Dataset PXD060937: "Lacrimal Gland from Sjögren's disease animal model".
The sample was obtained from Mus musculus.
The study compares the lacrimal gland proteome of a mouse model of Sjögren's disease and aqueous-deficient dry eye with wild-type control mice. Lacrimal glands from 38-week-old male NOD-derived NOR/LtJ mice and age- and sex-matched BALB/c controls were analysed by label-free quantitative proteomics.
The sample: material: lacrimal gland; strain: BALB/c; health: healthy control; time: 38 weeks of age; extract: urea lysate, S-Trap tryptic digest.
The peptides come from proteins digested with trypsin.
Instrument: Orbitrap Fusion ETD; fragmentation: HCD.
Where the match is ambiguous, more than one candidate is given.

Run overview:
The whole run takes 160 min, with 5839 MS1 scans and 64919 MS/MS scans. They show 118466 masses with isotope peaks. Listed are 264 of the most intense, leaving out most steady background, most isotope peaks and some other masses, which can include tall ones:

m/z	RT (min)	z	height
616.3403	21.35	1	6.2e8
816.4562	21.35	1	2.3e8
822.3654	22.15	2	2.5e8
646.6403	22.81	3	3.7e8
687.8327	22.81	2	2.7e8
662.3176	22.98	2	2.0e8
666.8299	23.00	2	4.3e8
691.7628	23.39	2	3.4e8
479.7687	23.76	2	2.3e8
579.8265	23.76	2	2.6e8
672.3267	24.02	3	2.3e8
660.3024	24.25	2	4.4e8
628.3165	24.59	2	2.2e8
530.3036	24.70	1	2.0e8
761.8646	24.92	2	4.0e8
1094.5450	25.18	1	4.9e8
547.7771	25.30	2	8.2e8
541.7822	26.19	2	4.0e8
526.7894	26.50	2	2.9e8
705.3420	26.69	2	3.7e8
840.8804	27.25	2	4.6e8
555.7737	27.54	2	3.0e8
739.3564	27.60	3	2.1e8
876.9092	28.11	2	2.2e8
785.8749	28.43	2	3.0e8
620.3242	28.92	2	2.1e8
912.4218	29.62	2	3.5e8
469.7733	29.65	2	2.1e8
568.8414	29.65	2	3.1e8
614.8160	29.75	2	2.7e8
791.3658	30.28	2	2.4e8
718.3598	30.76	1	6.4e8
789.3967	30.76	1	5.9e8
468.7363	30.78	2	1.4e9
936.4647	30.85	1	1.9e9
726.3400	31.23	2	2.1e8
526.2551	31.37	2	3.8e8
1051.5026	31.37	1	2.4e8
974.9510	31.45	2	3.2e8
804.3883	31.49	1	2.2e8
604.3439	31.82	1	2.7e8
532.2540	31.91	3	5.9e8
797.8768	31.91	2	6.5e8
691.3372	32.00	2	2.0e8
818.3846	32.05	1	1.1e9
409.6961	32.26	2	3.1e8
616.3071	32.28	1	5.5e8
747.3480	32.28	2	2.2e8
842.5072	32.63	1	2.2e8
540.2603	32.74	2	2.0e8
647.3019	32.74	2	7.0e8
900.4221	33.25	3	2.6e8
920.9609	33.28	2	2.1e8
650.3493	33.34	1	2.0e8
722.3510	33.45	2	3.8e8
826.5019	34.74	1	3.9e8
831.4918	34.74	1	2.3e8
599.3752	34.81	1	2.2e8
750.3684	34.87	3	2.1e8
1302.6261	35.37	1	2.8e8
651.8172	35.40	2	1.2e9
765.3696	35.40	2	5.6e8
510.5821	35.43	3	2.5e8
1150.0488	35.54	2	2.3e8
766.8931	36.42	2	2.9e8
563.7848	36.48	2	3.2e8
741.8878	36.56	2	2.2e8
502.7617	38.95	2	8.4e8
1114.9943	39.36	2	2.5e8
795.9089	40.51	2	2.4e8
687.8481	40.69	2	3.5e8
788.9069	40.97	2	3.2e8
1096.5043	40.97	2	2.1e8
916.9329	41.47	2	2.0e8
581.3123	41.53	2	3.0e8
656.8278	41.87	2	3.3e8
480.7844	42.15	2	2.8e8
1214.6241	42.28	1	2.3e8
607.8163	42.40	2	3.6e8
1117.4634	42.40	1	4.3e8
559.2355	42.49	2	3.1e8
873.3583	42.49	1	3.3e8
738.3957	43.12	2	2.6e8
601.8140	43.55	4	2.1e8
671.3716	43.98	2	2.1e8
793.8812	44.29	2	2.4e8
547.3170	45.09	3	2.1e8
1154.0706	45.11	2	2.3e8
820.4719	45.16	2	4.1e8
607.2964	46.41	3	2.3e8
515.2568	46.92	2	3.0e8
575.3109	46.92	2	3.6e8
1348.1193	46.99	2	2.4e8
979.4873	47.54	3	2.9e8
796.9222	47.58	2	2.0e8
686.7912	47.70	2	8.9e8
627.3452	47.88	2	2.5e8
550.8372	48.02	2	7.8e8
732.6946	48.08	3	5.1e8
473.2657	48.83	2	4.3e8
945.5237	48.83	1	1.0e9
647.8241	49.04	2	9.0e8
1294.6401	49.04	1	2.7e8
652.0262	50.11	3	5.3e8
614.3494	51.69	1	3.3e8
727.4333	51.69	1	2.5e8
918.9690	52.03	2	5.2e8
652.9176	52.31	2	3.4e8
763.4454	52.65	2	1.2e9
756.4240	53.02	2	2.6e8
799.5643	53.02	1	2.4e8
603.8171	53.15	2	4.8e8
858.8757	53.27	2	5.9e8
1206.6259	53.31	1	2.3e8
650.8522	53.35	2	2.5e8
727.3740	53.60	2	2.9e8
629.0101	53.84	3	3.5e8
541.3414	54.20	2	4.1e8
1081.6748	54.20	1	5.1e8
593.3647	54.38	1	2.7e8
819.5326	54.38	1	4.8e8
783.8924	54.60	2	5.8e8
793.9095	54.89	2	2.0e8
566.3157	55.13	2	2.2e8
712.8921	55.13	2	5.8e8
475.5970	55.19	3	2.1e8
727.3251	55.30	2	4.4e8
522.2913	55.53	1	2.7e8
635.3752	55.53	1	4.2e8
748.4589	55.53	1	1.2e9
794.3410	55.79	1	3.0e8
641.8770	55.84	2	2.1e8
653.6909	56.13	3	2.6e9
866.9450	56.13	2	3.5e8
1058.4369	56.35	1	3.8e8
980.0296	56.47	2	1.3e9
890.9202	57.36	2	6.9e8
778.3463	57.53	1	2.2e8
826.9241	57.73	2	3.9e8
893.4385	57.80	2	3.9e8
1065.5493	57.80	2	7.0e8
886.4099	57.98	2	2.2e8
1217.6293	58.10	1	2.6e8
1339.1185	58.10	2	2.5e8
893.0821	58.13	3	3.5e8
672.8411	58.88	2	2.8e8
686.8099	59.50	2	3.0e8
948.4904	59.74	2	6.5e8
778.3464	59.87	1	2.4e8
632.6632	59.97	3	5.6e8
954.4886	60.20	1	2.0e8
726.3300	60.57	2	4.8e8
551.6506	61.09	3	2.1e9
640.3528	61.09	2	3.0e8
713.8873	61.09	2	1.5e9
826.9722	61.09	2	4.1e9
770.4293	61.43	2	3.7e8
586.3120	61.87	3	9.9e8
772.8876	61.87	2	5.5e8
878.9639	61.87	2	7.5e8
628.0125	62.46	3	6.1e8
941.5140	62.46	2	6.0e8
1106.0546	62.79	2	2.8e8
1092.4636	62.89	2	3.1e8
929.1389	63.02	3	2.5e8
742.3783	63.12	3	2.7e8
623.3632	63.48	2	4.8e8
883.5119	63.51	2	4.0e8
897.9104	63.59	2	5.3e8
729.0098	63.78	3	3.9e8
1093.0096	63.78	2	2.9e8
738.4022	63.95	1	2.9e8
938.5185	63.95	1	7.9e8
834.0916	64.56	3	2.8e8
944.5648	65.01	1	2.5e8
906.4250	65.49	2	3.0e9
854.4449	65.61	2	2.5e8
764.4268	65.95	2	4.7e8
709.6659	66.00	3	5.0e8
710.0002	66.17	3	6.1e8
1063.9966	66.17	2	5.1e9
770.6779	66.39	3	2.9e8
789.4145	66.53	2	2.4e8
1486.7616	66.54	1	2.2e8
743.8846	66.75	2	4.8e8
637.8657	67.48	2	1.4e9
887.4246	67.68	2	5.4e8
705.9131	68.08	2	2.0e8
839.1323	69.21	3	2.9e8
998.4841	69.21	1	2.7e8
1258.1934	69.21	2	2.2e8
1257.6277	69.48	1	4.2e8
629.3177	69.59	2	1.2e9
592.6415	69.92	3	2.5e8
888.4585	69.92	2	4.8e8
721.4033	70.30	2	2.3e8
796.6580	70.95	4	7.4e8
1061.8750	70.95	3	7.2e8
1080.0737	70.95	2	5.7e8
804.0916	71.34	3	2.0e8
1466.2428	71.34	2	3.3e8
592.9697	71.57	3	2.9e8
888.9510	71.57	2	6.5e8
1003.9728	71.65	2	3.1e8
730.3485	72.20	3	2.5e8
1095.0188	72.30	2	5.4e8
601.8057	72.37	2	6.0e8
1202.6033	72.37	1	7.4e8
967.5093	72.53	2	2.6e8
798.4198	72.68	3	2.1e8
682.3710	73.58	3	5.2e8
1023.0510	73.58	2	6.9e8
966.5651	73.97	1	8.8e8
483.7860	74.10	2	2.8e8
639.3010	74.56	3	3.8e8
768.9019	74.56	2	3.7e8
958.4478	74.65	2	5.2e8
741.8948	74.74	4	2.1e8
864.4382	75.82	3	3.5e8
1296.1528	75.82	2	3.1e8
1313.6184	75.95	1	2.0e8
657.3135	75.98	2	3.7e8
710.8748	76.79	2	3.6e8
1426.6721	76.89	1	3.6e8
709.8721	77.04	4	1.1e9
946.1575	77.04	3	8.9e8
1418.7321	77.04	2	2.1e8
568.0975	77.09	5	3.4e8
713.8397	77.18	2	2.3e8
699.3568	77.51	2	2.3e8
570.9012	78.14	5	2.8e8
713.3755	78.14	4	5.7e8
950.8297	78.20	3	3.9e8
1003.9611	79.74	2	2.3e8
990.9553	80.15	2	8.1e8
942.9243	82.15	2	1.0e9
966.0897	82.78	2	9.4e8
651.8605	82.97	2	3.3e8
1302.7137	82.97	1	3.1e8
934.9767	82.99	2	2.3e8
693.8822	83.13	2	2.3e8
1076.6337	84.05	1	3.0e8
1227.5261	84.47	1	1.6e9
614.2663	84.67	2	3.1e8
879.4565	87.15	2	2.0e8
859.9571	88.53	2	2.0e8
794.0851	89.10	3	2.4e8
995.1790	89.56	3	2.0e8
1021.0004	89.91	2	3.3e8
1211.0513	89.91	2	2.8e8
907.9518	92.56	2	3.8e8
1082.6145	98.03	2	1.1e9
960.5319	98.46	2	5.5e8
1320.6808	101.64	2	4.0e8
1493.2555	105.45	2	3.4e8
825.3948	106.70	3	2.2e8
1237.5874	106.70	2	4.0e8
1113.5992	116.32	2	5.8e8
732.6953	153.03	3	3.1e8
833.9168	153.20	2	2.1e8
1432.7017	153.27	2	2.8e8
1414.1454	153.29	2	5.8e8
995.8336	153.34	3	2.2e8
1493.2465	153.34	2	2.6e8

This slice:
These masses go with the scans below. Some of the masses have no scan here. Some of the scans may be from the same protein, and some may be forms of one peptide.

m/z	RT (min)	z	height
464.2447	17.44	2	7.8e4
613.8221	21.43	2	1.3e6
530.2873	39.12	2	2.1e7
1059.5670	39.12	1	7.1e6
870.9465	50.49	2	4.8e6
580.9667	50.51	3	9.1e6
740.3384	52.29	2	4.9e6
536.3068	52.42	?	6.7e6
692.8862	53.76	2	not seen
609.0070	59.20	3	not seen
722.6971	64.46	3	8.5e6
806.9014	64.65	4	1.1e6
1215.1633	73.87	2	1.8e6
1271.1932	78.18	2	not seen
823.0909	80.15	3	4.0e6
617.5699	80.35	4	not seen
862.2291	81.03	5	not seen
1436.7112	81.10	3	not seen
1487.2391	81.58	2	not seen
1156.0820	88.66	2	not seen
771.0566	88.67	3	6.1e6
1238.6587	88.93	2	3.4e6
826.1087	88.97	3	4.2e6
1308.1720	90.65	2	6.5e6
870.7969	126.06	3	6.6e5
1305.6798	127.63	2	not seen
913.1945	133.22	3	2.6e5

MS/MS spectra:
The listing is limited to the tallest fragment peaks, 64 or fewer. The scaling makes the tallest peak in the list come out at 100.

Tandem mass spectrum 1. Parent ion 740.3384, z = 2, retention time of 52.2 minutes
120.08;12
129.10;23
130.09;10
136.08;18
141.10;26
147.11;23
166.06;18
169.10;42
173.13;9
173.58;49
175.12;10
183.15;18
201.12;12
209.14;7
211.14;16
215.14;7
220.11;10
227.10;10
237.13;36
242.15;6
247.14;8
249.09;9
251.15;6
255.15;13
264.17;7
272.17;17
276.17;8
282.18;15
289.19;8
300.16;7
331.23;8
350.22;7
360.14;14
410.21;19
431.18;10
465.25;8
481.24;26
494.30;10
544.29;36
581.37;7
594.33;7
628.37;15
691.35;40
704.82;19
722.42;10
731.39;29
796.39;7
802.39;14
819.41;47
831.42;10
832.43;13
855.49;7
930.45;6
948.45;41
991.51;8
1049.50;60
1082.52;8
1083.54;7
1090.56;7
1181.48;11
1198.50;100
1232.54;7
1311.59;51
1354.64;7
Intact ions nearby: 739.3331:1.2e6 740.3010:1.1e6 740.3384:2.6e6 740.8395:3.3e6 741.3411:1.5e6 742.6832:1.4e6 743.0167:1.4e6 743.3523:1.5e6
Proposed sequence: APLC[Methylthio]TEQFGSGAPR
Est. probability: 99%
Source protein: RUS family member 1 (Rusf1, Q91W34)
Fragment annotation:
* 175.12 = y(1) +R
* 272.17 = y(2) +P
* 544.29 = y(6)
* 691.35 = y(7) +F
* 819.41 = y(8) +Q
* 410.21 = y(8)++
* 948.45 = y(9) +E
* 1049.50 = y(10) +T
* 1198.50 = y(11) +C[Methylthio]
* 1311.59 = y(12) +L
* 704.82 = y(13)++ +P
* 169.10 = b(2) +AP
* 282.18 = b(3) +L
* 431.18 = b(4) +C[Methylthio]
* 255.15 = y(2)-NH3
* 802.39 = y(8)-NH3
* 930.45 = y(9)-H2O
* 1181.48 = y(11)-NH3
* 264.17 = b(3)-H2O
* 141.10 = a(2)
* 183.15 = int(PL-CO)
* 211.14 = int(PL)
* 360.14 = int(PLC[Methylthio])
* 120.08 = imm(F)

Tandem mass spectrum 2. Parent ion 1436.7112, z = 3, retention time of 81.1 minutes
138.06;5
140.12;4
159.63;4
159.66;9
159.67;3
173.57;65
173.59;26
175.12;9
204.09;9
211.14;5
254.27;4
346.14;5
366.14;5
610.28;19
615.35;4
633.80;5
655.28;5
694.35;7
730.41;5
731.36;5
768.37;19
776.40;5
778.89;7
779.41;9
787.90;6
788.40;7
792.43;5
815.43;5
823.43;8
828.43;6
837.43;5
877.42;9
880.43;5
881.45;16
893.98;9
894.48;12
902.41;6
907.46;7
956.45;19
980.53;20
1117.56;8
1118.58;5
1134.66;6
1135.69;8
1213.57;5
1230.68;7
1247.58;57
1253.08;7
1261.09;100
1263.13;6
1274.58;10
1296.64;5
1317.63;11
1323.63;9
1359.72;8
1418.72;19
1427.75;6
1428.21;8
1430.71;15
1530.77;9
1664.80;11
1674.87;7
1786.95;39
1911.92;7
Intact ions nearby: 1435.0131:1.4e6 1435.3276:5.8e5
Proposed sequence: MSAVEHLLVHLENTVLPPSAQEPTVETHPSADTEEETLR isolated at M+1
Est. probability: 90%
Source protein: Melanophilin (Mlph, Q91V27)
Fragment annotation:
* 175.12 = y(1) +R
* 877.42 = y(7)
* 1247.58 = y(11)
* 1911.92 = y(17)
* 956.45 = y(17)++
* 1261.09 = y(23)++
* 1317.63 = y(24)++ +L
* 655.28 = b(6)
* 768.37 = b(7) +L
* 881.45 = b(8) +L
* 980.53 = b(9) +V
* 1230.68 = b(11) +HL
* 1359.72 = b(12) +E
* 787.90 = b(14)++ +NT
* 837.43 = b(15)++ +V
* 1786.95 = b(16) +L
* 893.98 = b(16)++
* 1530.77 = b(28)++
* 778.89 = b(14)-H2O++
* 828.43 = b(15)-H2O++
* 1430.71 = prec-NH3+++
* 211.14 = int(LP)
* 610.28 = int(PPSAQE)
* 788.40 = b(14)++ isotope
* 894.48 = b(16)++ isotope

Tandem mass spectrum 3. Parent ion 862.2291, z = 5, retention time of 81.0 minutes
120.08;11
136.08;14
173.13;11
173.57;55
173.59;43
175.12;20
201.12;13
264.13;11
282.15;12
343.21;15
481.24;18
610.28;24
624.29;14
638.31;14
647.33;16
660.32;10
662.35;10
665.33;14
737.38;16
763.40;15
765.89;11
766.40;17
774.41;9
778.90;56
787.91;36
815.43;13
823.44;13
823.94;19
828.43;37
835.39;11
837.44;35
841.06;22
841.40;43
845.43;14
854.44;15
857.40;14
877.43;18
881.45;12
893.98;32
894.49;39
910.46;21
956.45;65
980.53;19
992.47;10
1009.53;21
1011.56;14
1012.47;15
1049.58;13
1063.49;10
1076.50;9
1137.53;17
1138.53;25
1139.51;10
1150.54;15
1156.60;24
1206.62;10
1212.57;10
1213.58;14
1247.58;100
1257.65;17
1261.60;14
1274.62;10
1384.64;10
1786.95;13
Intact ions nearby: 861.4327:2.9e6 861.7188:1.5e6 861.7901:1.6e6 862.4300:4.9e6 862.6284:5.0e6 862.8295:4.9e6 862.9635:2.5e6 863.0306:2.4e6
Proposed sequence: MSAVEHLLVHLENTVLPPSAQEPTVETHPSADTEEETLR
Est. probability: 90%
Source protein: Melanophilin (Mlph, Q91V27)
Fragment annotation:
* 175.12 = y(1) +R
* 647.33 = y(5)
* 877.43 = y(7) +TE
* 1063.49 = y(9) +AD
* 1150.54 = y(10) +S
* 1247.58 = y(11) +P
* 624.29 = y(11)++
* 1384.64 = y(12) +H
* 857.40 = y(15)++ +VET
* 956.45 = y(17)++ +PT
* 1212.57 = y(22)++
* 841.06 = y(23)+++ +P
* 881.45 = b(8)
* 980.53 = b(9) +V
* 737.38 = b(13)++
* 787.91 = b(14)++ +T
* 837.44 = b(15)++ +V
* 1786.95 = b(16) +L
* 893.98 = b(16)++
* 1012.47 = y(18)-NH3++
* 1076.50 = y(19)-NH3++
* 778.90 = b(14)-H2O++
* 828.43 = b(15)-H2O++
* 173.13 = int(TV-CO)
* 201.12 = int(TV)
* 264.13 = int(PPS-H2O)
* 282.15 = int(PPS)
* 481.24 = int(PPSAQ)
* 610.28 = int(PPSAQE)
* 665.33 = int(PTVETH)
* 841.40 = y(23)+++ isotope
* 894.49 = b(16)++ isotope

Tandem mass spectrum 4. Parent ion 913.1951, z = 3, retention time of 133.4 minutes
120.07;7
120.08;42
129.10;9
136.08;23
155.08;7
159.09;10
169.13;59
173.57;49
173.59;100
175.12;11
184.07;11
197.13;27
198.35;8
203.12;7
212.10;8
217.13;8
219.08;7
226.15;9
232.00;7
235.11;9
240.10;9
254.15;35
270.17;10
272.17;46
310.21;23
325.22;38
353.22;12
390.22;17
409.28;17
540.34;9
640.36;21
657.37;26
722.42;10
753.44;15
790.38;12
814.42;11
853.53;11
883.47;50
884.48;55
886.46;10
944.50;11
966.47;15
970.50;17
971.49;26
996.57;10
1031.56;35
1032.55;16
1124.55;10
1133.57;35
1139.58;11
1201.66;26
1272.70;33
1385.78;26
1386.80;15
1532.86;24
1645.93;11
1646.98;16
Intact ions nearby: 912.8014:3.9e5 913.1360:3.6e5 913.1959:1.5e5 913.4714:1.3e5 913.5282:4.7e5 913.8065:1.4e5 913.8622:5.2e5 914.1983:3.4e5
Proposed sequence: VGPVPVLVMSLLFIAAVFMLHIWGK
Est. probability: 99%
Source protein: Protein transport protein Sec61 subunit beta (Sec61b, Q9CQS8)
Fragment annotation:
* 390.22 = y(3) +WGK
* 640.36 = y(5) +HI
* 753.44 = y(6) +L
* 884.48 = y(7) +M
* 1031.56 = y(8) +F
* 1201.66 = y(10) +AV
* 1272.70 = y(11) +A
* 1385.78 = y(12) +I
* 1532.86 = y(13) +F
* 1645.93 = y(14) +L
* 254.15 = b(3) +VGP
* 353.22 = b(4) +V
* 129.10 = a(2)
* 226.15 = a(3)
* 325.22 = a(4)
* 310.21 = int(PVL)
* 409.28 = int(VPVL)
* 120.08 = imm(F)
* 159.09 = imm(W)

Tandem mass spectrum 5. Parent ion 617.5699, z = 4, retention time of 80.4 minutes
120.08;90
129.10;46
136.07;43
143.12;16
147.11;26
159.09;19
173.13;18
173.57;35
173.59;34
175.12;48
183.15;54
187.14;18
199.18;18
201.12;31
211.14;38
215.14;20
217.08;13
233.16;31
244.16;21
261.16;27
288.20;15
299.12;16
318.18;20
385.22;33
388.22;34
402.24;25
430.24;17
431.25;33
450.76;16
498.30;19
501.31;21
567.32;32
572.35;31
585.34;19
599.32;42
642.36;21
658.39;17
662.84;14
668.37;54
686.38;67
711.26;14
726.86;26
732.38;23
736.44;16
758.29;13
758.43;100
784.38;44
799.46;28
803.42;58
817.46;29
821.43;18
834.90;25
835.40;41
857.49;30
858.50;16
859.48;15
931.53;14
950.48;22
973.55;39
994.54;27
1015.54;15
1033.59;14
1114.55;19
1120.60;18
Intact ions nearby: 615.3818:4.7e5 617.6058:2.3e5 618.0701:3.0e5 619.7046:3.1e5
Proposed sequence: RLDLSTLTDEEAEHVWAVVQR
Est. probability: 99%
Source protein: Melanophilin (Mlph, Q91V27)
Fragment annotation:
* 175.12 = y(1) +R
* 402.24 = y(3) +VQ
* 501.31 = y(4) +V
* 572.35 = y(5) +A
* 758.43 = y(6) +W
* 857.49 = y(7) +V
* 994.54 = y(8) +H
* 726.86 = y(12)++
* 784.38 = y(13)++ +D
* 834.90 = y(14)++ +T
* 385.22 = b(3) +RLD
* 498.30 = b(4) +L
* 585.34 = b(5) +S
* 686.38 = b(6) +T
* 799.46 = b(7) +L
* 450.76 = b(8)++ +T
* 1015.54 = b(9) +D
* 567.32 = b(5)-H2O
* 668.37 = b(6)-H2O
* 159.09 = imm(W)
* 835.40 = y(14)++ isotope

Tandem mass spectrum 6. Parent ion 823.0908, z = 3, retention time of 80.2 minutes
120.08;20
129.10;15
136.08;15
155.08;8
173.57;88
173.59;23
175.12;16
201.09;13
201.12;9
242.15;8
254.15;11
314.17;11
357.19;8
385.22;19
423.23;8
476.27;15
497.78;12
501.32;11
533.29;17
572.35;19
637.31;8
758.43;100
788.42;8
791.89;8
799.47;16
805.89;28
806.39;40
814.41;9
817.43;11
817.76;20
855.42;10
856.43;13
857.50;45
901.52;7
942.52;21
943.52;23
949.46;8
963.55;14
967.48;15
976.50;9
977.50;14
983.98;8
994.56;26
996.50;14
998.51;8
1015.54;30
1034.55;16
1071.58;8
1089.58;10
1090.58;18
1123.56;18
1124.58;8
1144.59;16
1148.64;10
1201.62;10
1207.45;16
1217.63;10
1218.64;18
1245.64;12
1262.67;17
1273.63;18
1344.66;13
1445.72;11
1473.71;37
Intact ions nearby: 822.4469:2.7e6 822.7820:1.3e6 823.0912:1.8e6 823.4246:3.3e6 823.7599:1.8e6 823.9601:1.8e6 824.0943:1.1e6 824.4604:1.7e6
Same neutral mass as scan 5, at another charge and at about the same time. Shared peaks include that scan's b(7), b(9), y(1), y(4), y(5), y(6), y(7) and y(8).
Proposed sequence: RLDLSTLTDEEAEHVWAVVQR
Est. probability: 99%
Source protein: Melanophilin (Mlph, Q91V27)
Fragment annotation:
* 175.12 = y(1) +R
* 501.32 = y(4) +VVQ
* 572.35 = y(5) +A
* 758.43 = y(6) +W
* 857.50 = y(7) +V
* 994.56 = y(8) +H
* 497.78 = y(8)++
* 385.22 = b(3) +RLD
* 799.47 = b(7)
* 1015.54 = b(9) +TD
* 1144.59 = b(10) +E
* 1273.63 = b(11) +E
* 637.31 = b(11)++
* 1344.66 = b(12) +A
* 1473.71 = b(13) +E
* 805.89 = b(14)++ +H
* 855.42 = b(15)++ +V
* 983.98 = b(17)++ +WA
* 998.51 = b(9)-NH3
* 1245.64 = a(11)
* 1445.72 = a(13)
* 201.09 = int(EA)
* 201.12 = int(LS)
* 357.19 = int(VWA)
* 806.39 = b(14)++ isotope

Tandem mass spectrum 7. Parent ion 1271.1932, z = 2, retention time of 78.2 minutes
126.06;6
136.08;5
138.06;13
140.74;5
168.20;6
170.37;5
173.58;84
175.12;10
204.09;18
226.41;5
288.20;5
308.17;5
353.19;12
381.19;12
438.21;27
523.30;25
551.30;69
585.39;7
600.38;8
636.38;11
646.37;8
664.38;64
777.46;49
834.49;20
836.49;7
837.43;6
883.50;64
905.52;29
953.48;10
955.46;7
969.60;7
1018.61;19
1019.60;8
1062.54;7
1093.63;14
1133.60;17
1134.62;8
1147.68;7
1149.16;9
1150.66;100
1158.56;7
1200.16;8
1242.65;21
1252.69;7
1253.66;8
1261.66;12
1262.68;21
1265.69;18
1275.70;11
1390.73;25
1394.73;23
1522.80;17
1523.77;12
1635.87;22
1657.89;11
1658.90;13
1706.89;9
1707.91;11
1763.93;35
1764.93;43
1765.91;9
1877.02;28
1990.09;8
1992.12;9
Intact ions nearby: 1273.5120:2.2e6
Proposed sequence: AATHGLILGALQEDGPLPGELAQLR isolated at M+1
Est. probability: 90%
Source protein: a variant or close relative of RUS family member 1 (Rusf1, Q91W34)
Fragment annotation:
* 175.12 = y(1) +R
* 288.20 = y(2) +L
* 600.38 = y(5) +LAQ
* 883.50 = y(8) +PGE
* 1093.63 = y(10) +PL
* 1150.66 = y(11) +G
* 1265.69 = y(12) +D
* 1394.73 = y(13) +E
* 1522.80 = y(14) +Q
* 1635.87 = y(15) +L
* 1706.89 = y(16) +A
* 1763.93 = y(17) +G
* 1877.02 = y(18) +L
* 1990.09 = y(19) +I
* 1149.16 = y(22)++ +HGL
* 381.19 = b(4)
* 438.21 = b(5) +G
* 551.30 = b(6) +L
* 664.38 = b(7) +I
* 777.46 = b(8) +L
* 834.49 = b(9) +G
* 905.52 = b(10) +A
* 1018.61 = b(11) +L
* 1275.70 = b(13) +QE
* 1390.73 = b(14) +D
* 1657.89 = b(17) +GPL
* 646.37 = b(7)-H2O
* 353.19 = a(4)
* 523.30 = a(6)
* 636.38 = a(7)
* 1764.93 = y(17) isotope

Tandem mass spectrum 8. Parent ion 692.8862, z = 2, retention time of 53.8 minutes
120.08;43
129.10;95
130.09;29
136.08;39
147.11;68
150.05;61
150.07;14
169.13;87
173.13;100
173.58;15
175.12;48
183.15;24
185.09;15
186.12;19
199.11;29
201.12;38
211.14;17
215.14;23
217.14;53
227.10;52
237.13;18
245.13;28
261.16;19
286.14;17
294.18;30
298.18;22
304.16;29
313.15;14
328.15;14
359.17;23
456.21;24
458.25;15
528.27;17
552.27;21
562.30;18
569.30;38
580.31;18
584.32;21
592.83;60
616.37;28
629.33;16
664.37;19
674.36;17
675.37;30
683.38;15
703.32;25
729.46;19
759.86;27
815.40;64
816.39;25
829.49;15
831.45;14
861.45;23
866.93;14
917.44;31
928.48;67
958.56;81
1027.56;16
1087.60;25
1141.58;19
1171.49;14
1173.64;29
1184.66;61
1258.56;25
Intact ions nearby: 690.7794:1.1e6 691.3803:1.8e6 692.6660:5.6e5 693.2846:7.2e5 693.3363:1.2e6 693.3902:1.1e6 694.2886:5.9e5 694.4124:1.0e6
Proposed sequence: TVPETQILELNK
Est. probability: 99%
Source protein: Melanophilin (Mlph, Q91V27)
Fragment annotation:
* 147.11 = y(1) +K
* 261.16 = y(2) +N
* 616.37 = y(5) +LEL
* 729.46 = y(6) +I
* 958.56 = y(8) +TQ
* 1087.60 = y(9) +E
* 1184.66 = y(10) +P
* 592.83 = y(10)++
* 201.12 = b(2) +TV
* 298.18 = b(3) +P
* 528.27 = b(5) +ET
* 129.10 = y(1)-H2O
* 130.09 = y(1)-NH3
* 584.32 = y(10)-NH3++
* 173.13 = a(2)
* 328.15 = int(PET)
* 456.21 = int(PETQ)
* 569.30 = int(PETQI)
Likely interfering peptide: IMNVIGEPIDER, 2+, precursor 693.36. Ions: y(1) 175.12, b(2) 245.13, y(2) 304.16, b(4) 458.25, y(5) 629.33, y(7) 815.40, y(8) 928.48

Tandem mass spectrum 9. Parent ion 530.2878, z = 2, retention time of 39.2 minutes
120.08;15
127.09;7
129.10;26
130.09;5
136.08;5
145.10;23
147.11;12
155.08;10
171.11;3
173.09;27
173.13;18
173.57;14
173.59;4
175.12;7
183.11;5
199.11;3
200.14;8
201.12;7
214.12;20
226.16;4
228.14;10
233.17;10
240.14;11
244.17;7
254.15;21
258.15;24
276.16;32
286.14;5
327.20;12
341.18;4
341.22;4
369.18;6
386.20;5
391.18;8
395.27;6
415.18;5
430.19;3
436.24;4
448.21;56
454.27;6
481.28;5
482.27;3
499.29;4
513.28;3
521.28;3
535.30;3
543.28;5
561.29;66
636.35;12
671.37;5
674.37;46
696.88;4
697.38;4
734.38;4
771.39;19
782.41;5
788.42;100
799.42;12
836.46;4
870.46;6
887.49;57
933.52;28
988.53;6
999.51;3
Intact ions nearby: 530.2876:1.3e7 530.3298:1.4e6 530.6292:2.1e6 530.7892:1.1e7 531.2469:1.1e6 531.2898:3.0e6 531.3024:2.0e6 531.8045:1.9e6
Proposed sequence: ATVNLLGDEK
Est. probability: 99%
Source protein: Receptor expression-enhancing protein (Reep5, G3X8R0)
Fragment annotation:
* 147.11 = y(1) +K
* 276.16 = y(2) +E
* 391.18 = y(3) +D
* 448.21 = y(4) +G
* 561.29 = y(5) +L
* 674.37 = y(6) +L
* 788.42 = y(7) +N
* 887.49 = y(8) +V
* 988.53 = y(9) +T
* 173.09 = b(2) +AT
* 386.20 = b(4) +VN
* 499.29 = b(5) +L
* 129.10 = y(1)-H2O
* 130.09 = y(1)-NH3
* 258.15 = y(2)-H2O
* 430.19 = y(4)-H2O
* 543.28 = y(5)-H2O
* 771.39 = y(7)-NH3
* 870.46 = y(8)-NH3
* 155.08 = b(2)-H2O
* 254.15 = b(3)-H2O
* 369.18 = b(4)-NH3
* 481.28 = b(5)-H2O
* 482.27 = b(5)-NH3
* 145.10 = a(2)
* 244.17 = a(3)
* 521.28 = prec-H2O++
* 171.11 = int(LG)
* 173.13 = int(TV-CO)
* 183.11 = int(TV-H2O)
* 200.14 = int(NL-CO)
* 201.12 = int(TV)
* 214.12 = int(VN)
* 228.14 = int(NL)
* 286.14 = int(LGD)
* 327.20 = int(VNL)
* 341.22 = int(NLL)
* 415.18 = int(LGDE)

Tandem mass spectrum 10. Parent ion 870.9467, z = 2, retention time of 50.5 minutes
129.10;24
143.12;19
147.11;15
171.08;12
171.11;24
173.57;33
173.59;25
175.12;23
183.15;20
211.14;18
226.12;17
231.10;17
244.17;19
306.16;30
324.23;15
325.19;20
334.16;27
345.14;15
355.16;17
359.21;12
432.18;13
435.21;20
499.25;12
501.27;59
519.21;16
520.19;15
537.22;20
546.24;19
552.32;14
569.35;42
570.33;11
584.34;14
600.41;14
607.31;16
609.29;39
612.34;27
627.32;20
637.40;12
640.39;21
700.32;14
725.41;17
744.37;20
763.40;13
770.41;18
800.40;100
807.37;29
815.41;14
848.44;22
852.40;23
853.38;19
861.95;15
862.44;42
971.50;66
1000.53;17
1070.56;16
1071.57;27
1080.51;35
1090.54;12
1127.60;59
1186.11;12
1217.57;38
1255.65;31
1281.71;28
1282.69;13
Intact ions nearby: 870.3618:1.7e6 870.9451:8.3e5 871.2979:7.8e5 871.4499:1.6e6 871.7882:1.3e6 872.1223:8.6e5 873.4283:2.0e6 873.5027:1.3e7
Proposed sequence: KDLEQGVVGAHGLLC[Methylthio]R
Est. probability: 99%
Source protein: Glyoxylate reductase/hydroxypyruvate reductase (Grhpr, Q91Z53)
Fragment annotation:
* 175.12 = y(1) +R
* 607.31 = y(5)
* 744.37 = y(6) +H
* 815.41 = y(7) +A
* 971.50 = y(9) +VG
* 1070.56 = y(10) +V
* 1127.60 = y(11) +G
* 1255.65 = y(12) +Q
* 770.41 = b(7)
* 226.12 = b(2)-H2O
* 861.95 = prec-H2O++
* 862.44 = prec-NH3++

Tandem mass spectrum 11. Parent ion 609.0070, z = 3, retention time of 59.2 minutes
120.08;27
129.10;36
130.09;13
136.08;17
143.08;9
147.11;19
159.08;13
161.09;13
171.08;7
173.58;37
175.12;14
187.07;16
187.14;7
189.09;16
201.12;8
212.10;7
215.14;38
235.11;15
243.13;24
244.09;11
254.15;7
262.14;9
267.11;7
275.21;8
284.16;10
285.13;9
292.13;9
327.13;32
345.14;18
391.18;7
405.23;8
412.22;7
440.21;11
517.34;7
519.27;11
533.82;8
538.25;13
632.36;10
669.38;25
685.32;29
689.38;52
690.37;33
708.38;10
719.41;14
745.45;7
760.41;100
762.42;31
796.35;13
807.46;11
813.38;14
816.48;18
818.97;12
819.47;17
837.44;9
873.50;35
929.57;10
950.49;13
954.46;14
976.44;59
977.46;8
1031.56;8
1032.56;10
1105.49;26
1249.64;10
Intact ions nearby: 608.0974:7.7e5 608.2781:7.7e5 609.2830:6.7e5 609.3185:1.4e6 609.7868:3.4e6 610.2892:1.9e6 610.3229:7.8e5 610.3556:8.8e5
Proposed sequence: STLSVGVDHLALDEIKK
Est. probability: 99%
Source protein: Glyoxylate reductase/hydroxypyruvate reductase (Grhpr, Q91Z53)
Fragment annotation:
* 147.11 = y(1) +K
* 275.21 = y(2) +K
* 517.34 = y(4) +EI
* 632.36 = y(5) +D
* 745.45 = y(6) +L
* 816.48 = y(7) +A
* 929.57 = y(8) +L
* 533.82 = y(9)++ +H
* 669.38 = y(12)++ +GVD
* 762.42 = y(14)++ +SV
* 818.97 = y(15)++ +L
* 189.09 = b(2) +ST
* 129.10 = y(1)-H2O
* 130.09 = y(1)-NH3
* 171.08 = b(2)-H2O
* 284.16 = b(3)-H2O
* 161.09 = a(2)
* 819.47 = y(15)++ isotope

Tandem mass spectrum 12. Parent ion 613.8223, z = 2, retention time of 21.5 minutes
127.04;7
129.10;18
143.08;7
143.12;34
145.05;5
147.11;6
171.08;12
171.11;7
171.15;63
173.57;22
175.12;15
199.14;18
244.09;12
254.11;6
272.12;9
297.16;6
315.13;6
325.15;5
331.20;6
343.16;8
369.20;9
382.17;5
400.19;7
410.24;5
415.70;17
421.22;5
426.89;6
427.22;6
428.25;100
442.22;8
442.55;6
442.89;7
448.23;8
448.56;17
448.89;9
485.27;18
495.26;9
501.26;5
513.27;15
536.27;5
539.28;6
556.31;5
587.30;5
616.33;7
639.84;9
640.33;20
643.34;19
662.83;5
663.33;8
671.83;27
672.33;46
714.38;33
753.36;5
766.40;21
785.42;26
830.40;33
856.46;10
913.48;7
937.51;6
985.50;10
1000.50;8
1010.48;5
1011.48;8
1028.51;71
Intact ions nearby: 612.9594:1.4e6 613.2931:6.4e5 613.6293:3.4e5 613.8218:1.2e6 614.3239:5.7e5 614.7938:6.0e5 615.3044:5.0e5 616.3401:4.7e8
Proposed sequence: VVN[Deamidated]GAAASQPPSK
Est. probability: 99%
Source protein: Splicing factor 3B subunit 1 (Sf3b1, Q99NB9)
Fragment annotation:
* 147.11 = y(1) +K
* 331.20 = y(3) +PS
* 428.25 = y(4) +P
* 556.31 = y(5) +Q
* 643.34 = y(6) +S
* 714.38 = y(7) +A
* 785.42 = y(8) +A
* 856.46 = y(9) +A
* 913.48 = y(10) +G
* 1028.51 = y(11) +N[Deamidated]
* 199.14 = b(2) +VV
* 513.27 = b(6)
* 129.10 = y(1)-H2O
* 410.24 = y(4)-H2O
* 539.28 = y(5)-NH3
* 1010.48 = y(11)-H2O
* 1011.48 = y(11)-NH3
* 495.26 = b(6)-H2O
* 171.15 = a(2)
* 485.27 = a(6)
* 143.08 = int(AA)
* 244.09 = int(N[Deamidated]GA)
* 272.12 = int(VN[Deamidated]G)
* 315.13 = int(N[Deamidated]GAA)
* 343.16 = int(VN[Deamidated]GA)

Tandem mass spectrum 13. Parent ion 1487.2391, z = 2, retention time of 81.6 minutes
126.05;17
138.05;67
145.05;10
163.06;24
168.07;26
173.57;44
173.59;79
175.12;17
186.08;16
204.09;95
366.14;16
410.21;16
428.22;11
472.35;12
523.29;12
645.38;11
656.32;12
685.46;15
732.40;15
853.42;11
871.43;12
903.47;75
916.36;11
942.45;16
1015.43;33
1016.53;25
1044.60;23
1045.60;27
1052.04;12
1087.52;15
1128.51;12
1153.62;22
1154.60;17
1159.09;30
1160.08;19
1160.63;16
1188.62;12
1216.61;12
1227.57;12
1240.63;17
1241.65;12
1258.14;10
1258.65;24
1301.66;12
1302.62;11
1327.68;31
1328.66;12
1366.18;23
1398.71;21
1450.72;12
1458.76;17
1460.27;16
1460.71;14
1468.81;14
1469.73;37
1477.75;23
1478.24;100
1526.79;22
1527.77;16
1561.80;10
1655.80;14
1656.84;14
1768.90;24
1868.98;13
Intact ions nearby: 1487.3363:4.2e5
Proposed sequence: ELGGAIDSGAAYVLEQASSHIGNSTQAAVR isolated at M+1
Est. probability: 99%
Source protein: Atlastin-3 (Atl3, Q91YH5)
Fragment annotation:
* 175.12 = y(1) +R
* 645.38 = y(6)
* 732.40 = y(7) +S
* 903.47 = y(9) +GN
* 1153.62 = y(11) +HI
* 1240.63 = y(12) +S
* 1327.68 = y(13) +S
* 1398.71 = y(14) +A
* 1526.79 = y(15) +Q
* 1655.80 = y(16) +E
* 1768.90 = y(17) +L
* 1159.09 = y(23)++
* 1216.61 = y(24)++ +D
* 428.22 = b(5)
* 656.32 = b(7) +ID
* 871.43 = b(10) +SGA
* 942.45 = b(11) +A
* 1328.66 = y(27)-NH3++
* 410.21 = b(5)-H2O
* 523.29 = b(6)-H2O
* 853.42 = b(10)-H2O
* 1087.52 = b(12)-H2O
* 1477.75 = prec-H2O++
* 1478.24 = prec-NH3++

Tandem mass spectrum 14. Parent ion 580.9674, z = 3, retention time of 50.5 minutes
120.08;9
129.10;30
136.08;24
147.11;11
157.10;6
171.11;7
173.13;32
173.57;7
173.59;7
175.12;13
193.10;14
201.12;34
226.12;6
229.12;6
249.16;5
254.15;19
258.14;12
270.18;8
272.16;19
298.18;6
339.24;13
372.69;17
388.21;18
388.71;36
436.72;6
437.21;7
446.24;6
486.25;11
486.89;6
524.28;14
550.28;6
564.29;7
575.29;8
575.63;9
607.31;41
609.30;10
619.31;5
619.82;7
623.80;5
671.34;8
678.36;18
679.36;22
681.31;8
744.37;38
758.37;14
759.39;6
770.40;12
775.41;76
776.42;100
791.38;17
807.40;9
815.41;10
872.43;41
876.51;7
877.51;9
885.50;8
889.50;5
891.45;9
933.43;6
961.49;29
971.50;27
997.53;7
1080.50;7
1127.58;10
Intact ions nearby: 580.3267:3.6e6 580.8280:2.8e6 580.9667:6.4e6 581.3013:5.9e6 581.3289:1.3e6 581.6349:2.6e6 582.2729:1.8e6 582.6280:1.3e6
Same neutral mass as scan 10, in a different charge state and at about the same time. Recurring here: that scan's b(7), y(1), y(5), y(6), y(7), y(9) and y(11).
Proposed sequence: KDLEQGVVGAHGLLC[Methylthio]R
Est. probability: 99%
Source protein: Glyoxylate reductase/hydroxypyruvate reductase (Grhpr, Q91Z53)
Fragment annotation:
* 175.12 = y(1) +R
* 550.28 = y(4) +LLC[Methylthio]
* 607.31 = y(5) +G
* 744.37 = y(6) +H
* 372.69 = y(6)++
* 815.41 = y(7) +A
* 872.43 = y(8) +G
* 436.72 = y(8)++
* 971.50 = y(9) +V
* 1127.58 = y(11) +GV
* 564.29 = y(11)++
* 486.25 = b(4)
* 671.34 = b(6) +QG
* 770.40 = b(7) +V
* 997.53 = b(10) +VGA
* 619.82 = y(12)-NH3++
* 226.12 = b(2)-H2O
* 575.29 = prec-NH3+++
* 575.63 = prec-NH3+++ isotope

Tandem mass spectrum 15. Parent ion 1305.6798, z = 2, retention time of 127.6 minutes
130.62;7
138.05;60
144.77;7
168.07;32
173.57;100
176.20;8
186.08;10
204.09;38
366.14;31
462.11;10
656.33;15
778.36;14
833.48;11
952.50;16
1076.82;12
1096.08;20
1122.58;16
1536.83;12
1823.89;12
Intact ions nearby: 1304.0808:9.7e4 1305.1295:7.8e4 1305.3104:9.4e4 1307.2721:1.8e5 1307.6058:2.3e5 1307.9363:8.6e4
Proposed sequence: VGYTPGVLTDATAELAVSLLLTTC[Methylthio]R
Est. probability: 60%
Source protein: Glyoxylate reductase/hydroxypyruvate reductase (Grhpr, Q91Z53), if the peptide is right
Fragment annotation:
* 952.50 = y(8)
* 1122.58 = y(10) +AV
* 1536.83 = y(14)
* 1823.89 = y(17) +TDA
* 656.33 = b(7)-H2O

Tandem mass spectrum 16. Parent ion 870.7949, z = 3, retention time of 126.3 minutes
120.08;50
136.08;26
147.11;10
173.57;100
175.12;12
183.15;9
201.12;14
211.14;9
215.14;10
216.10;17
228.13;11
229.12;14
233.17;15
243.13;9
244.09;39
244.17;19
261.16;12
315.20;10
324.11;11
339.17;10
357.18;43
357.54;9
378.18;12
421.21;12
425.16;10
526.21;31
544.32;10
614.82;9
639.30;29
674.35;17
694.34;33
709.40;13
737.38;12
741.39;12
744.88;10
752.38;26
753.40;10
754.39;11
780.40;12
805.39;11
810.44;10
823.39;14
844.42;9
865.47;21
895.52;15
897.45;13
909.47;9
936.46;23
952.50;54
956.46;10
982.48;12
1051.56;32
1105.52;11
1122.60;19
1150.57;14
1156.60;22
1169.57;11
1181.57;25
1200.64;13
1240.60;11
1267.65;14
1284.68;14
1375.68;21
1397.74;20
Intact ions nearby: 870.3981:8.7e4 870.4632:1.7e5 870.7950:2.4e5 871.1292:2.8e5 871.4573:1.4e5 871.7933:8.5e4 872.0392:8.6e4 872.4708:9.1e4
Proposed sequence: VGYTPGVLTDATAELAVSLLLTTC[Methylthio]R
Est. probability: 90%
Source protein: Glyoxylate reductase/hydroxypyruvate reductase (Grhpr, Q91Z53)
Fragment annotation:
* 175.12 = y(1) +R
* 324.11 = y(2) +C[Methylthio]
* 425.16 = y(3) +T
* 526.21 = y(4) +T
* 639.30 = y(5) +L
* 752.38 = y(6) +L
* 865.47 = y(7) +L
* 952.50 = y(8) +S
* 1051.56 = y(9) +V
* 1122.60 = y(10) +A
* 421.21 = b(4)
* 674.35 = b(7) +PGV
* 1375.68 = b(14)
* 136.08 = imm(Y)

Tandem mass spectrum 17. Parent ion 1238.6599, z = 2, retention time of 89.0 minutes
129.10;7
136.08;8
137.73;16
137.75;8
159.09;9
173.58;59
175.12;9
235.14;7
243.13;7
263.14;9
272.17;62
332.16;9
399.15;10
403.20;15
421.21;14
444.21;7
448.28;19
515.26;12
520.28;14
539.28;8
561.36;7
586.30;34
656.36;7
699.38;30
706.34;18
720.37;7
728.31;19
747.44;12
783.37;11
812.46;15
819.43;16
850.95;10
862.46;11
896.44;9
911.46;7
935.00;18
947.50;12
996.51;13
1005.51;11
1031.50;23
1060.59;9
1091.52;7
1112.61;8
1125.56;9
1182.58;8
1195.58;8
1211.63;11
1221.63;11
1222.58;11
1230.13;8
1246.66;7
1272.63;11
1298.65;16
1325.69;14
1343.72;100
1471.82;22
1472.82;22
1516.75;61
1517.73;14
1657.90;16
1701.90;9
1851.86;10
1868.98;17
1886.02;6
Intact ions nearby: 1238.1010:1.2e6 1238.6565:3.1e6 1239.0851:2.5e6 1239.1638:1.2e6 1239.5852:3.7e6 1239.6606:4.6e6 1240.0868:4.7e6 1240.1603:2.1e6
Proposed sequence: VYSAVADLWKPWLGEEAISTLK
Est. probability: 99%
Source protein: Cyclic GMP-AMP phosphodiesterase SMPDL3A (Smpdl3a, P70158)
Fragment annotation:
* 448.28 = y(4)
* 561.36 = y(5) +I
* 947.50 = y(9)
* 1060.59 = y(10) +L
* 1246.66 = y(11) +W
* 1343.72 = y(12) +P
* 1471.82 = y(13) +K
* 1657.90 = y(14) +W
* 1886.02 = y(16) +DL
* 263.14 = b(2) +VY
* 421.21 = b(4) +SA
* 520.28 = b(5) +V
* 706.34 = b(7) +AD
* 819.43 = b(8) +L
* 1005.51 = b(9) +W
* 129.10 = y(1)-H2O
* 1868.98 = y(16)-NH3
* 935.00 = y(16)-NH3++
* 332.16 = b(3)-H2O
* 403.20 = b(4)-H2O
* 235.14 = a(2)
* 136.08 = imm(Y)
* 159.09 = imm(W)
* 1472.82 = y(13) isotope

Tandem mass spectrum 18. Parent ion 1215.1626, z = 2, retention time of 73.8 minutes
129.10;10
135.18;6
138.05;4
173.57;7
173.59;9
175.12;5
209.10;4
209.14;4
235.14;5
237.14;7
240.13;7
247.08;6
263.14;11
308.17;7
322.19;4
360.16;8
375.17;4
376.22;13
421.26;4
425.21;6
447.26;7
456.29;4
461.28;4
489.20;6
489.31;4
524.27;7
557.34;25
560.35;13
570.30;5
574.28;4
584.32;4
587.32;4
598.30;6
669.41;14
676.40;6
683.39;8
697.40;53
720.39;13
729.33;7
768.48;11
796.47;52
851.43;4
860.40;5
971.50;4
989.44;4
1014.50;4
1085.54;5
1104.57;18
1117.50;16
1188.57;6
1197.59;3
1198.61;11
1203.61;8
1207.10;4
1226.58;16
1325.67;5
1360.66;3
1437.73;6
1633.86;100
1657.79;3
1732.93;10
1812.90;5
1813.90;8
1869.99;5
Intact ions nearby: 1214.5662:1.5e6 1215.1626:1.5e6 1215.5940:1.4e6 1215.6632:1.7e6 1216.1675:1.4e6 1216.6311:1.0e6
Proposed sequence: VYIIAHVPVGYLPYATDTPAIR
Est. probability: 99%
Source protein: Cyclic GMP-AMP phosphodiesterase SMPDL3A (Smpdl3a, P70158)
Fragment annotation:
* 175.12 = y(1) +R
* 456.29 = y(4) +PAI
* 557.34 = y(5) +T
* 1104.57 = y(10)
* 1437.73 = y(13) +GYL
* 1633.86 = y(15) +PV
* 1732.93 = y(16) +V
* 1869.99 = y(17) +H
* 263.14 = b(2) +VY
* 376.22 = b(3) +I
* 489.31 = b(4) +I
* 560.35 = b(5) +A
* 697.40 = b(6) +H
* 796.47 = b(7) +V
* 235.14 = a(2)
* 669.41 = a(6)
* 768.48 = a(7)
* 209.10 = int(AH)
* 209.14 = int(HV-CO)
* 237.14 = int(HV)
* 308.17 = int(AHV)
* 322.19 = int(IAH)
* 421.26 = int(IAHV)
* 461.28 = int(YIIA)

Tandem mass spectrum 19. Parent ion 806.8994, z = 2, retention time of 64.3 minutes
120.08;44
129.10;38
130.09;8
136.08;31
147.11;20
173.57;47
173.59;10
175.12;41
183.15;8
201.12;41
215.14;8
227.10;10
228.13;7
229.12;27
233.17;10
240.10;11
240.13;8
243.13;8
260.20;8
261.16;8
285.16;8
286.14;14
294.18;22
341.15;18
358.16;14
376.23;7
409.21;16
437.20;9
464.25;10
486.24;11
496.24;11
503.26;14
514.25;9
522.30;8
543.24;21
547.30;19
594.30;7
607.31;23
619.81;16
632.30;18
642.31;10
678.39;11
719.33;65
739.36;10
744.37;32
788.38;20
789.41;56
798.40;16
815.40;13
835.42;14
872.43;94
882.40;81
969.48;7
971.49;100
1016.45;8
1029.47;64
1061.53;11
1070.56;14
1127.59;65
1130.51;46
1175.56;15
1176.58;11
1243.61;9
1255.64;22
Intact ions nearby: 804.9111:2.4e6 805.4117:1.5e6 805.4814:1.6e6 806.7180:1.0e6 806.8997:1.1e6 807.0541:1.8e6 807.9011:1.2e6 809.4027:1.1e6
Relative to scan 10, this peptide measures about 128.09 Da lighter. Shared peaks include that scan's y(1), y(5), y(6), y(7), y(9), y(10), y(11) and y(12). Moved by the same mass: scan 10's b(7) to 642.31 (b(6) here).
Proposed sequence: DLEQGVVGAHGLLC[Methylthio]R
Est. probability: 99%
Source protein: Glyoxylate reductase/hydroxypyruvate reductase (Grhpr, Q91Z53)
Fragment annotation:
* 175.12 = y(1) +R
* 437.20 = y(3) +LC[Methylthio]
* 607.31 = y(5) +GL
* 744.37 = y(6) +H
* 815.40 = y(7) +A
* 872.43 = y(8) +G
* 971.49 = y(9) +V
* 1070.56 = y(10) +V
* 1127.59 = y(11) +G
* 1255.64 = y(12) +Q
* 229.12 = b(2) +DL
* 358.16 = b(3) +E
* 543.24 = b(5) +QG
* 642.31 = b(6) +V
* 798.40 = b(8) +VG
* 619.81 = y(12)-NH3++
* 201.12 = a(2)
* 228.13 = int(VGA)
* 285.16 = int(QGV)
Likely interfering peptide: YKLVDESPENLTFYSENVDR, 3+, precursor 806.72. Ions: y(4) 503.26, y(5) 632.30, y(6) 719.33, b(7) 835.42, y(7) 882.40, y(8) 1029.47, y(9) 1130.51, b(10) 1175.56

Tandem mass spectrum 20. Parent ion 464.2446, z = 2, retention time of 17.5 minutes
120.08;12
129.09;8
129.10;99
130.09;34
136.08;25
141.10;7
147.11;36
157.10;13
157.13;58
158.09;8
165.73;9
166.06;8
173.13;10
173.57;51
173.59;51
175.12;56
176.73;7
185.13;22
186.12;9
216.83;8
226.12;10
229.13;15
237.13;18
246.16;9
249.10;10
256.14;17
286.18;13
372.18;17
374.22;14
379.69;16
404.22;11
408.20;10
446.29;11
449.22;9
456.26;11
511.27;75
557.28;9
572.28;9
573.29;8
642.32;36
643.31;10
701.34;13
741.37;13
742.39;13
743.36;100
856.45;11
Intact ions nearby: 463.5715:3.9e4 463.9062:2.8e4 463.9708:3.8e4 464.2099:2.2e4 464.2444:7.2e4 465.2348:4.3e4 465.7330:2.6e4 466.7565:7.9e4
Proposed sequence: ALTMHQAR
Est. probability: 99%
Source protein: RUS family member 1 (Rusf1, Q91W34)
Fragment annotation:
* 175.12 = y(1) +R
* 246.16 = y(2) +A
* 374.22 = y(3) +Q
* 511.27 = y(4) +H
* 256.14 = y(4)++
* 642.32 = y(5) +M
* 743.36 = y(6) +T
* 372.18 = y(6)++
* 856.45 = y(7) +L
* 185.13 = b(2) +AL
* 286.18 = b(3) +T
* 158.09 = y(1)-NH3
* 229.13 = y(2)-NH3
* 157.13 = a(2)

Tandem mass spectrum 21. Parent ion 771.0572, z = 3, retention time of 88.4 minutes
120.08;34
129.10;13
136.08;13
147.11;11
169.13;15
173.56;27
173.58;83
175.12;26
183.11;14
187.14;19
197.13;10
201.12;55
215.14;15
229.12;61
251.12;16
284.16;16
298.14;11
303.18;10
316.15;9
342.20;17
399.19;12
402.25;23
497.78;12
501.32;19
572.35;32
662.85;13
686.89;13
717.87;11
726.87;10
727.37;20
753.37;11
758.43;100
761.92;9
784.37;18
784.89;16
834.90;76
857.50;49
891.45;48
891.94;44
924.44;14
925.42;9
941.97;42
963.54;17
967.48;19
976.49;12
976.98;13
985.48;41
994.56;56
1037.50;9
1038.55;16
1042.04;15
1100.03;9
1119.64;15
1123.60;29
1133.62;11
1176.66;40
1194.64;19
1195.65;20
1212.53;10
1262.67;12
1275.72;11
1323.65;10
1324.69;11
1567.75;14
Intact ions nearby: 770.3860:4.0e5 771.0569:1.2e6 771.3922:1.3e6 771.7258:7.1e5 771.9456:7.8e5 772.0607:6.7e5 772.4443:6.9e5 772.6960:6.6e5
Compared with scan 5, this peptide measures about 156.10 Da lighter. Recurring here: scan 5's y(4), y(5), y(6), y(7), y(8), y(12)++, y(13)++ and y(14)++. Shifted by that mass: that scan's b(3) to 229.12 (b(2) here), b(4) to 342.20 (b(3) here).
Proposed sequence: LDLSTLTDEEAEHVWAVVQR
Est. probability: 99%
Source protein: Melanophilin (Mlph, Q91V27)
Fragment annotation:
* 175.12 = y(1) +R
* 303.18 = y(2) +Q
* 402.25 = y(3) +V
* 501.32 = y(4) +V
* 572.35 = y(5) +A
* 758.43 = y(6) +W
* 857.50 = y(7) +V
* 994.56 = y(8) +H
* 497.78 = y(8)++
* 1123.60 = y(9) +E
* 1194.64 = y(10) +A
* 726.87 = y(12)++ +EE
* 1567.75 = y(13) +D
* 784.37 = y(13)++
* 834.90 = y(14)++ +T
* 891.45 = y(15)++ +L
* 941.97 = y(16)++ +T
* 985.48 = y(17)++ +S
* 1042.04 = y(18)++ +L
* 229.12 = b(2) +LD
* 342.20 = b(3) +L
* 717.87 = y(12)-H2O++
* 976.49 = y(17)-H2O++
* 976.98 = y(17)-NH3++
* 201.12 = a(2)
* 187.14 = int(TL-CO)
* 197.13 = int(TL-H2O)
* 215.14 = int(TL)
* 298.14 = int(DLS-H2O)
* 316.15 = int(DLS)
* 1195.65 = y(10) isotope

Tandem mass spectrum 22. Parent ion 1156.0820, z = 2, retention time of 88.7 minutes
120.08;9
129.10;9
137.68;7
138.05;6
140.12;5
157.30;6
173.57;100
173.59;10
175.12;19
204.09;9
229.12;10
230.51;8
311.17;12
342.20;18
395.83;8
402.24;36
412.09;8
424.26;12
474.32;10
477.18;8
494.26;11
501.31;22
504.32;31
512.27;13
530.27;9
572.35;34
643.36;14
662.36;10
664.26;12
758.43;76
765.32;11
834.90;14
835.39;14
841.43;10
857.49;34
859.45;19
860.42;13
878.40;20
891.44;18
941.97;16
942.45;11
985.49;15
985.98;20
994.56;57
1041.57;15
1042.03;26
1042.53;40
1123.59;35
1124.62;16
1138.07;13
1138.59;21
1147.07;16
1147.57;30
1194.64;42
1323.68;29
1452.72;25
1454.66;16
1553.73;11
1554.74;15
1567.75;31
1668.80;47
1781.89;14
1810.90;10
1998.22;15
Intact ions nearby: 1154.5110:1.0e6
Same neutral mass as scan 21, in a different charge state and at about the same time. Recurring here: that scan's y(9), y(10), y(13), y(14)++, y(15)++, y(16)++, y(17)++ and y(18)++.
Proposed sequence: LDLSTLTDEEAEHVWAVVQR
Est. probability: 99%
Source protein: Melanophilin (Mlph, Q91V27)
Fragment annotation:
* 175.12 = y(1) +R
* 402.24 = y(3) +VQ
* 501.31 = y(4) +V
* 572.35 = y(5) +A
* 758.43 = y(6) +W
* 857.49 = y(7) +V
* 994.56 = y(8) +H
* 1123.59 = y(9) +E
* 1194.64 = y(10) +A
* 1323.68 = y(11) +E
* 1452.72 = y(12) +E
* 1567.75 = y(13) +D
* 1668.80 = y(14) +T
* 834.90 = y(14)++
* 1781.89 = y(15) +L
* 891.44 = y(15)++
* 941.97 = y(16)++ +T
* 985.49 = y(17)++ +S
* 1042.03 = y(18)++ +L
* 229.12 = b(2) +LD
* 342.20 = b(3) +L
* 530.27 = b(5) +ST
* 643.36 = b(6) +L
* 859.45 = b(8) +TD
* 1454.66 = b(13)
* 1553.73 = b(14) +V
* 512.27 = b(5)-H2O
* 841.43 = b(8)-H2O
* 1147.07 = prec-H2O++
* 1147.57 = prec-NH3++
* 985.98 = y(17)++ isotope
* 1042.53 = y(18)++ isotope
* 1554.74 = b(14) isotope

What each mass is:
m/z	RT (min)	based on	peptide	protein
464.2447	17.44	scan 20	ALTMHQAR	Rusf1
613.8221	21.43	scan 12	VVN[Deamidated]GAAASQPPSK	Sf3b1
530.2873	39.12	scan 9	ATVNLLGDEK	Reep5
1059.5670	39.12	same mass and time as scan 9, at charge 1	ATVNLLGDEK	Reep5
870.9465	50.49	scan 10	KDLEQGVVGAHGLLC[Methylthio]R	Grhpr
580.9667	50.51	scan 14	KDLEQGVVGAHGLLC[Methylthio]R	Grhpr
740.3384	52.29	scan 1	APLC[Methylthio]TEQFGSGAPR	Rusf1
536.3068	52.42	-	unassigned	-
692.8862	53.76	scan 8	TVPETQILELNK	Mlph
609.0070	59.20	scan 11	STLSVGVDHLALDEIKK	Grhpr
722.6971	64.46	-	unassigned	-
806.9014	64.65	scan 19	DLEQGVVGAHGLLC[Methylthio]R	Grhpr
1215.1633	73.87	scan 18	VYIIAHVPVGYLPYATDTPAIR	Smpdl3a
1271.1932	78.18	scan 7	AATHGLILGALQEDGPLPGELAQLR isolated at M+1	a variant or close relative of Rusf1
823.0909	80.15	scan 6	RLDLSTLTDEEAEHVWAVVQR	Mlph
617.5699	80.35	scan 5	RLDLSTLTDEEAEHVWAVVQR	Mlph
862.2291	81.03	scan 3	MSAVEHLLVHLENTVLPPSAQEPTVETHPSADTEEETLR	Mlph
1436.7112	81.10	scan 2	MSAVEHLLVHLENTVLPPSAQEPTVETHPSADTEEETLR isolated at M+1	Mlph
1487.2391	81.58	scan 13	ELGGAIDSGAAYVLEQASSHIGNSTQAAVR isolated at M+1	Atl3
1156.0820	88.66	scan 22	LDLSTLTDEEAEHVWAVVQR	Mlph
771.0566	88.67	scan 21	LDLSTLTDEEAEHVWAVVQR	Mlph
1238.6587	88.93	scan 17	VYSAVADLWKPWLGEEAISTLK	Smpdl3a
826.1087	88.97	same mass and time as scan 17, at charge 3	VYSAVADLWKPWLGEEAISTLK	Smpdl3a
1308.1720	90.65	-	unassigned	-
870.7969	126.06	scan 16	VGYTPGVLTDATAELAVSLLLTTC[Methylthio]R	Grhpr
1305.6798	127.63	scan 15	VGYTPGVLTDATAELAVSLLLTTC[Methylthio]R (uncertain)	Grhpr, if the peptide is right
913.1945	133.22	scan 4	VGPVPVLVMSLLFIAAVFMLHIWGK	Sec61b

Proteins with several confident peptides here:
- Scans 1, 7 and 20: 3 peptides of RUS family member 1 (Rusf1, Q91W34) or of its close relatives.
- Scans 2, 3, 5, 6, 8, 21 and 22: 4 peptides of Melanophilin (Mlph, Q91V27). These scans cover residues 4-24, 334-345 and 347-385 of its 590 residues.
- Scans 10, 11, 14, 16 and 19: 4 peptides of Glyoxylate reductase/hydroxypyruvate reductase (Grhpr, Q91Z53). These scans cover residues 43-58, 79-95 and 100-124 of its 328 residues. Scan 15 may belong here too.
- Scans 17 and 18: 2 peptides of Cyclic GMP-AMP phosphodiesterase SMPDL3A (Smpdl3a, P70158). These scans cover residues 164-185 and 244-265 of its 445 residues.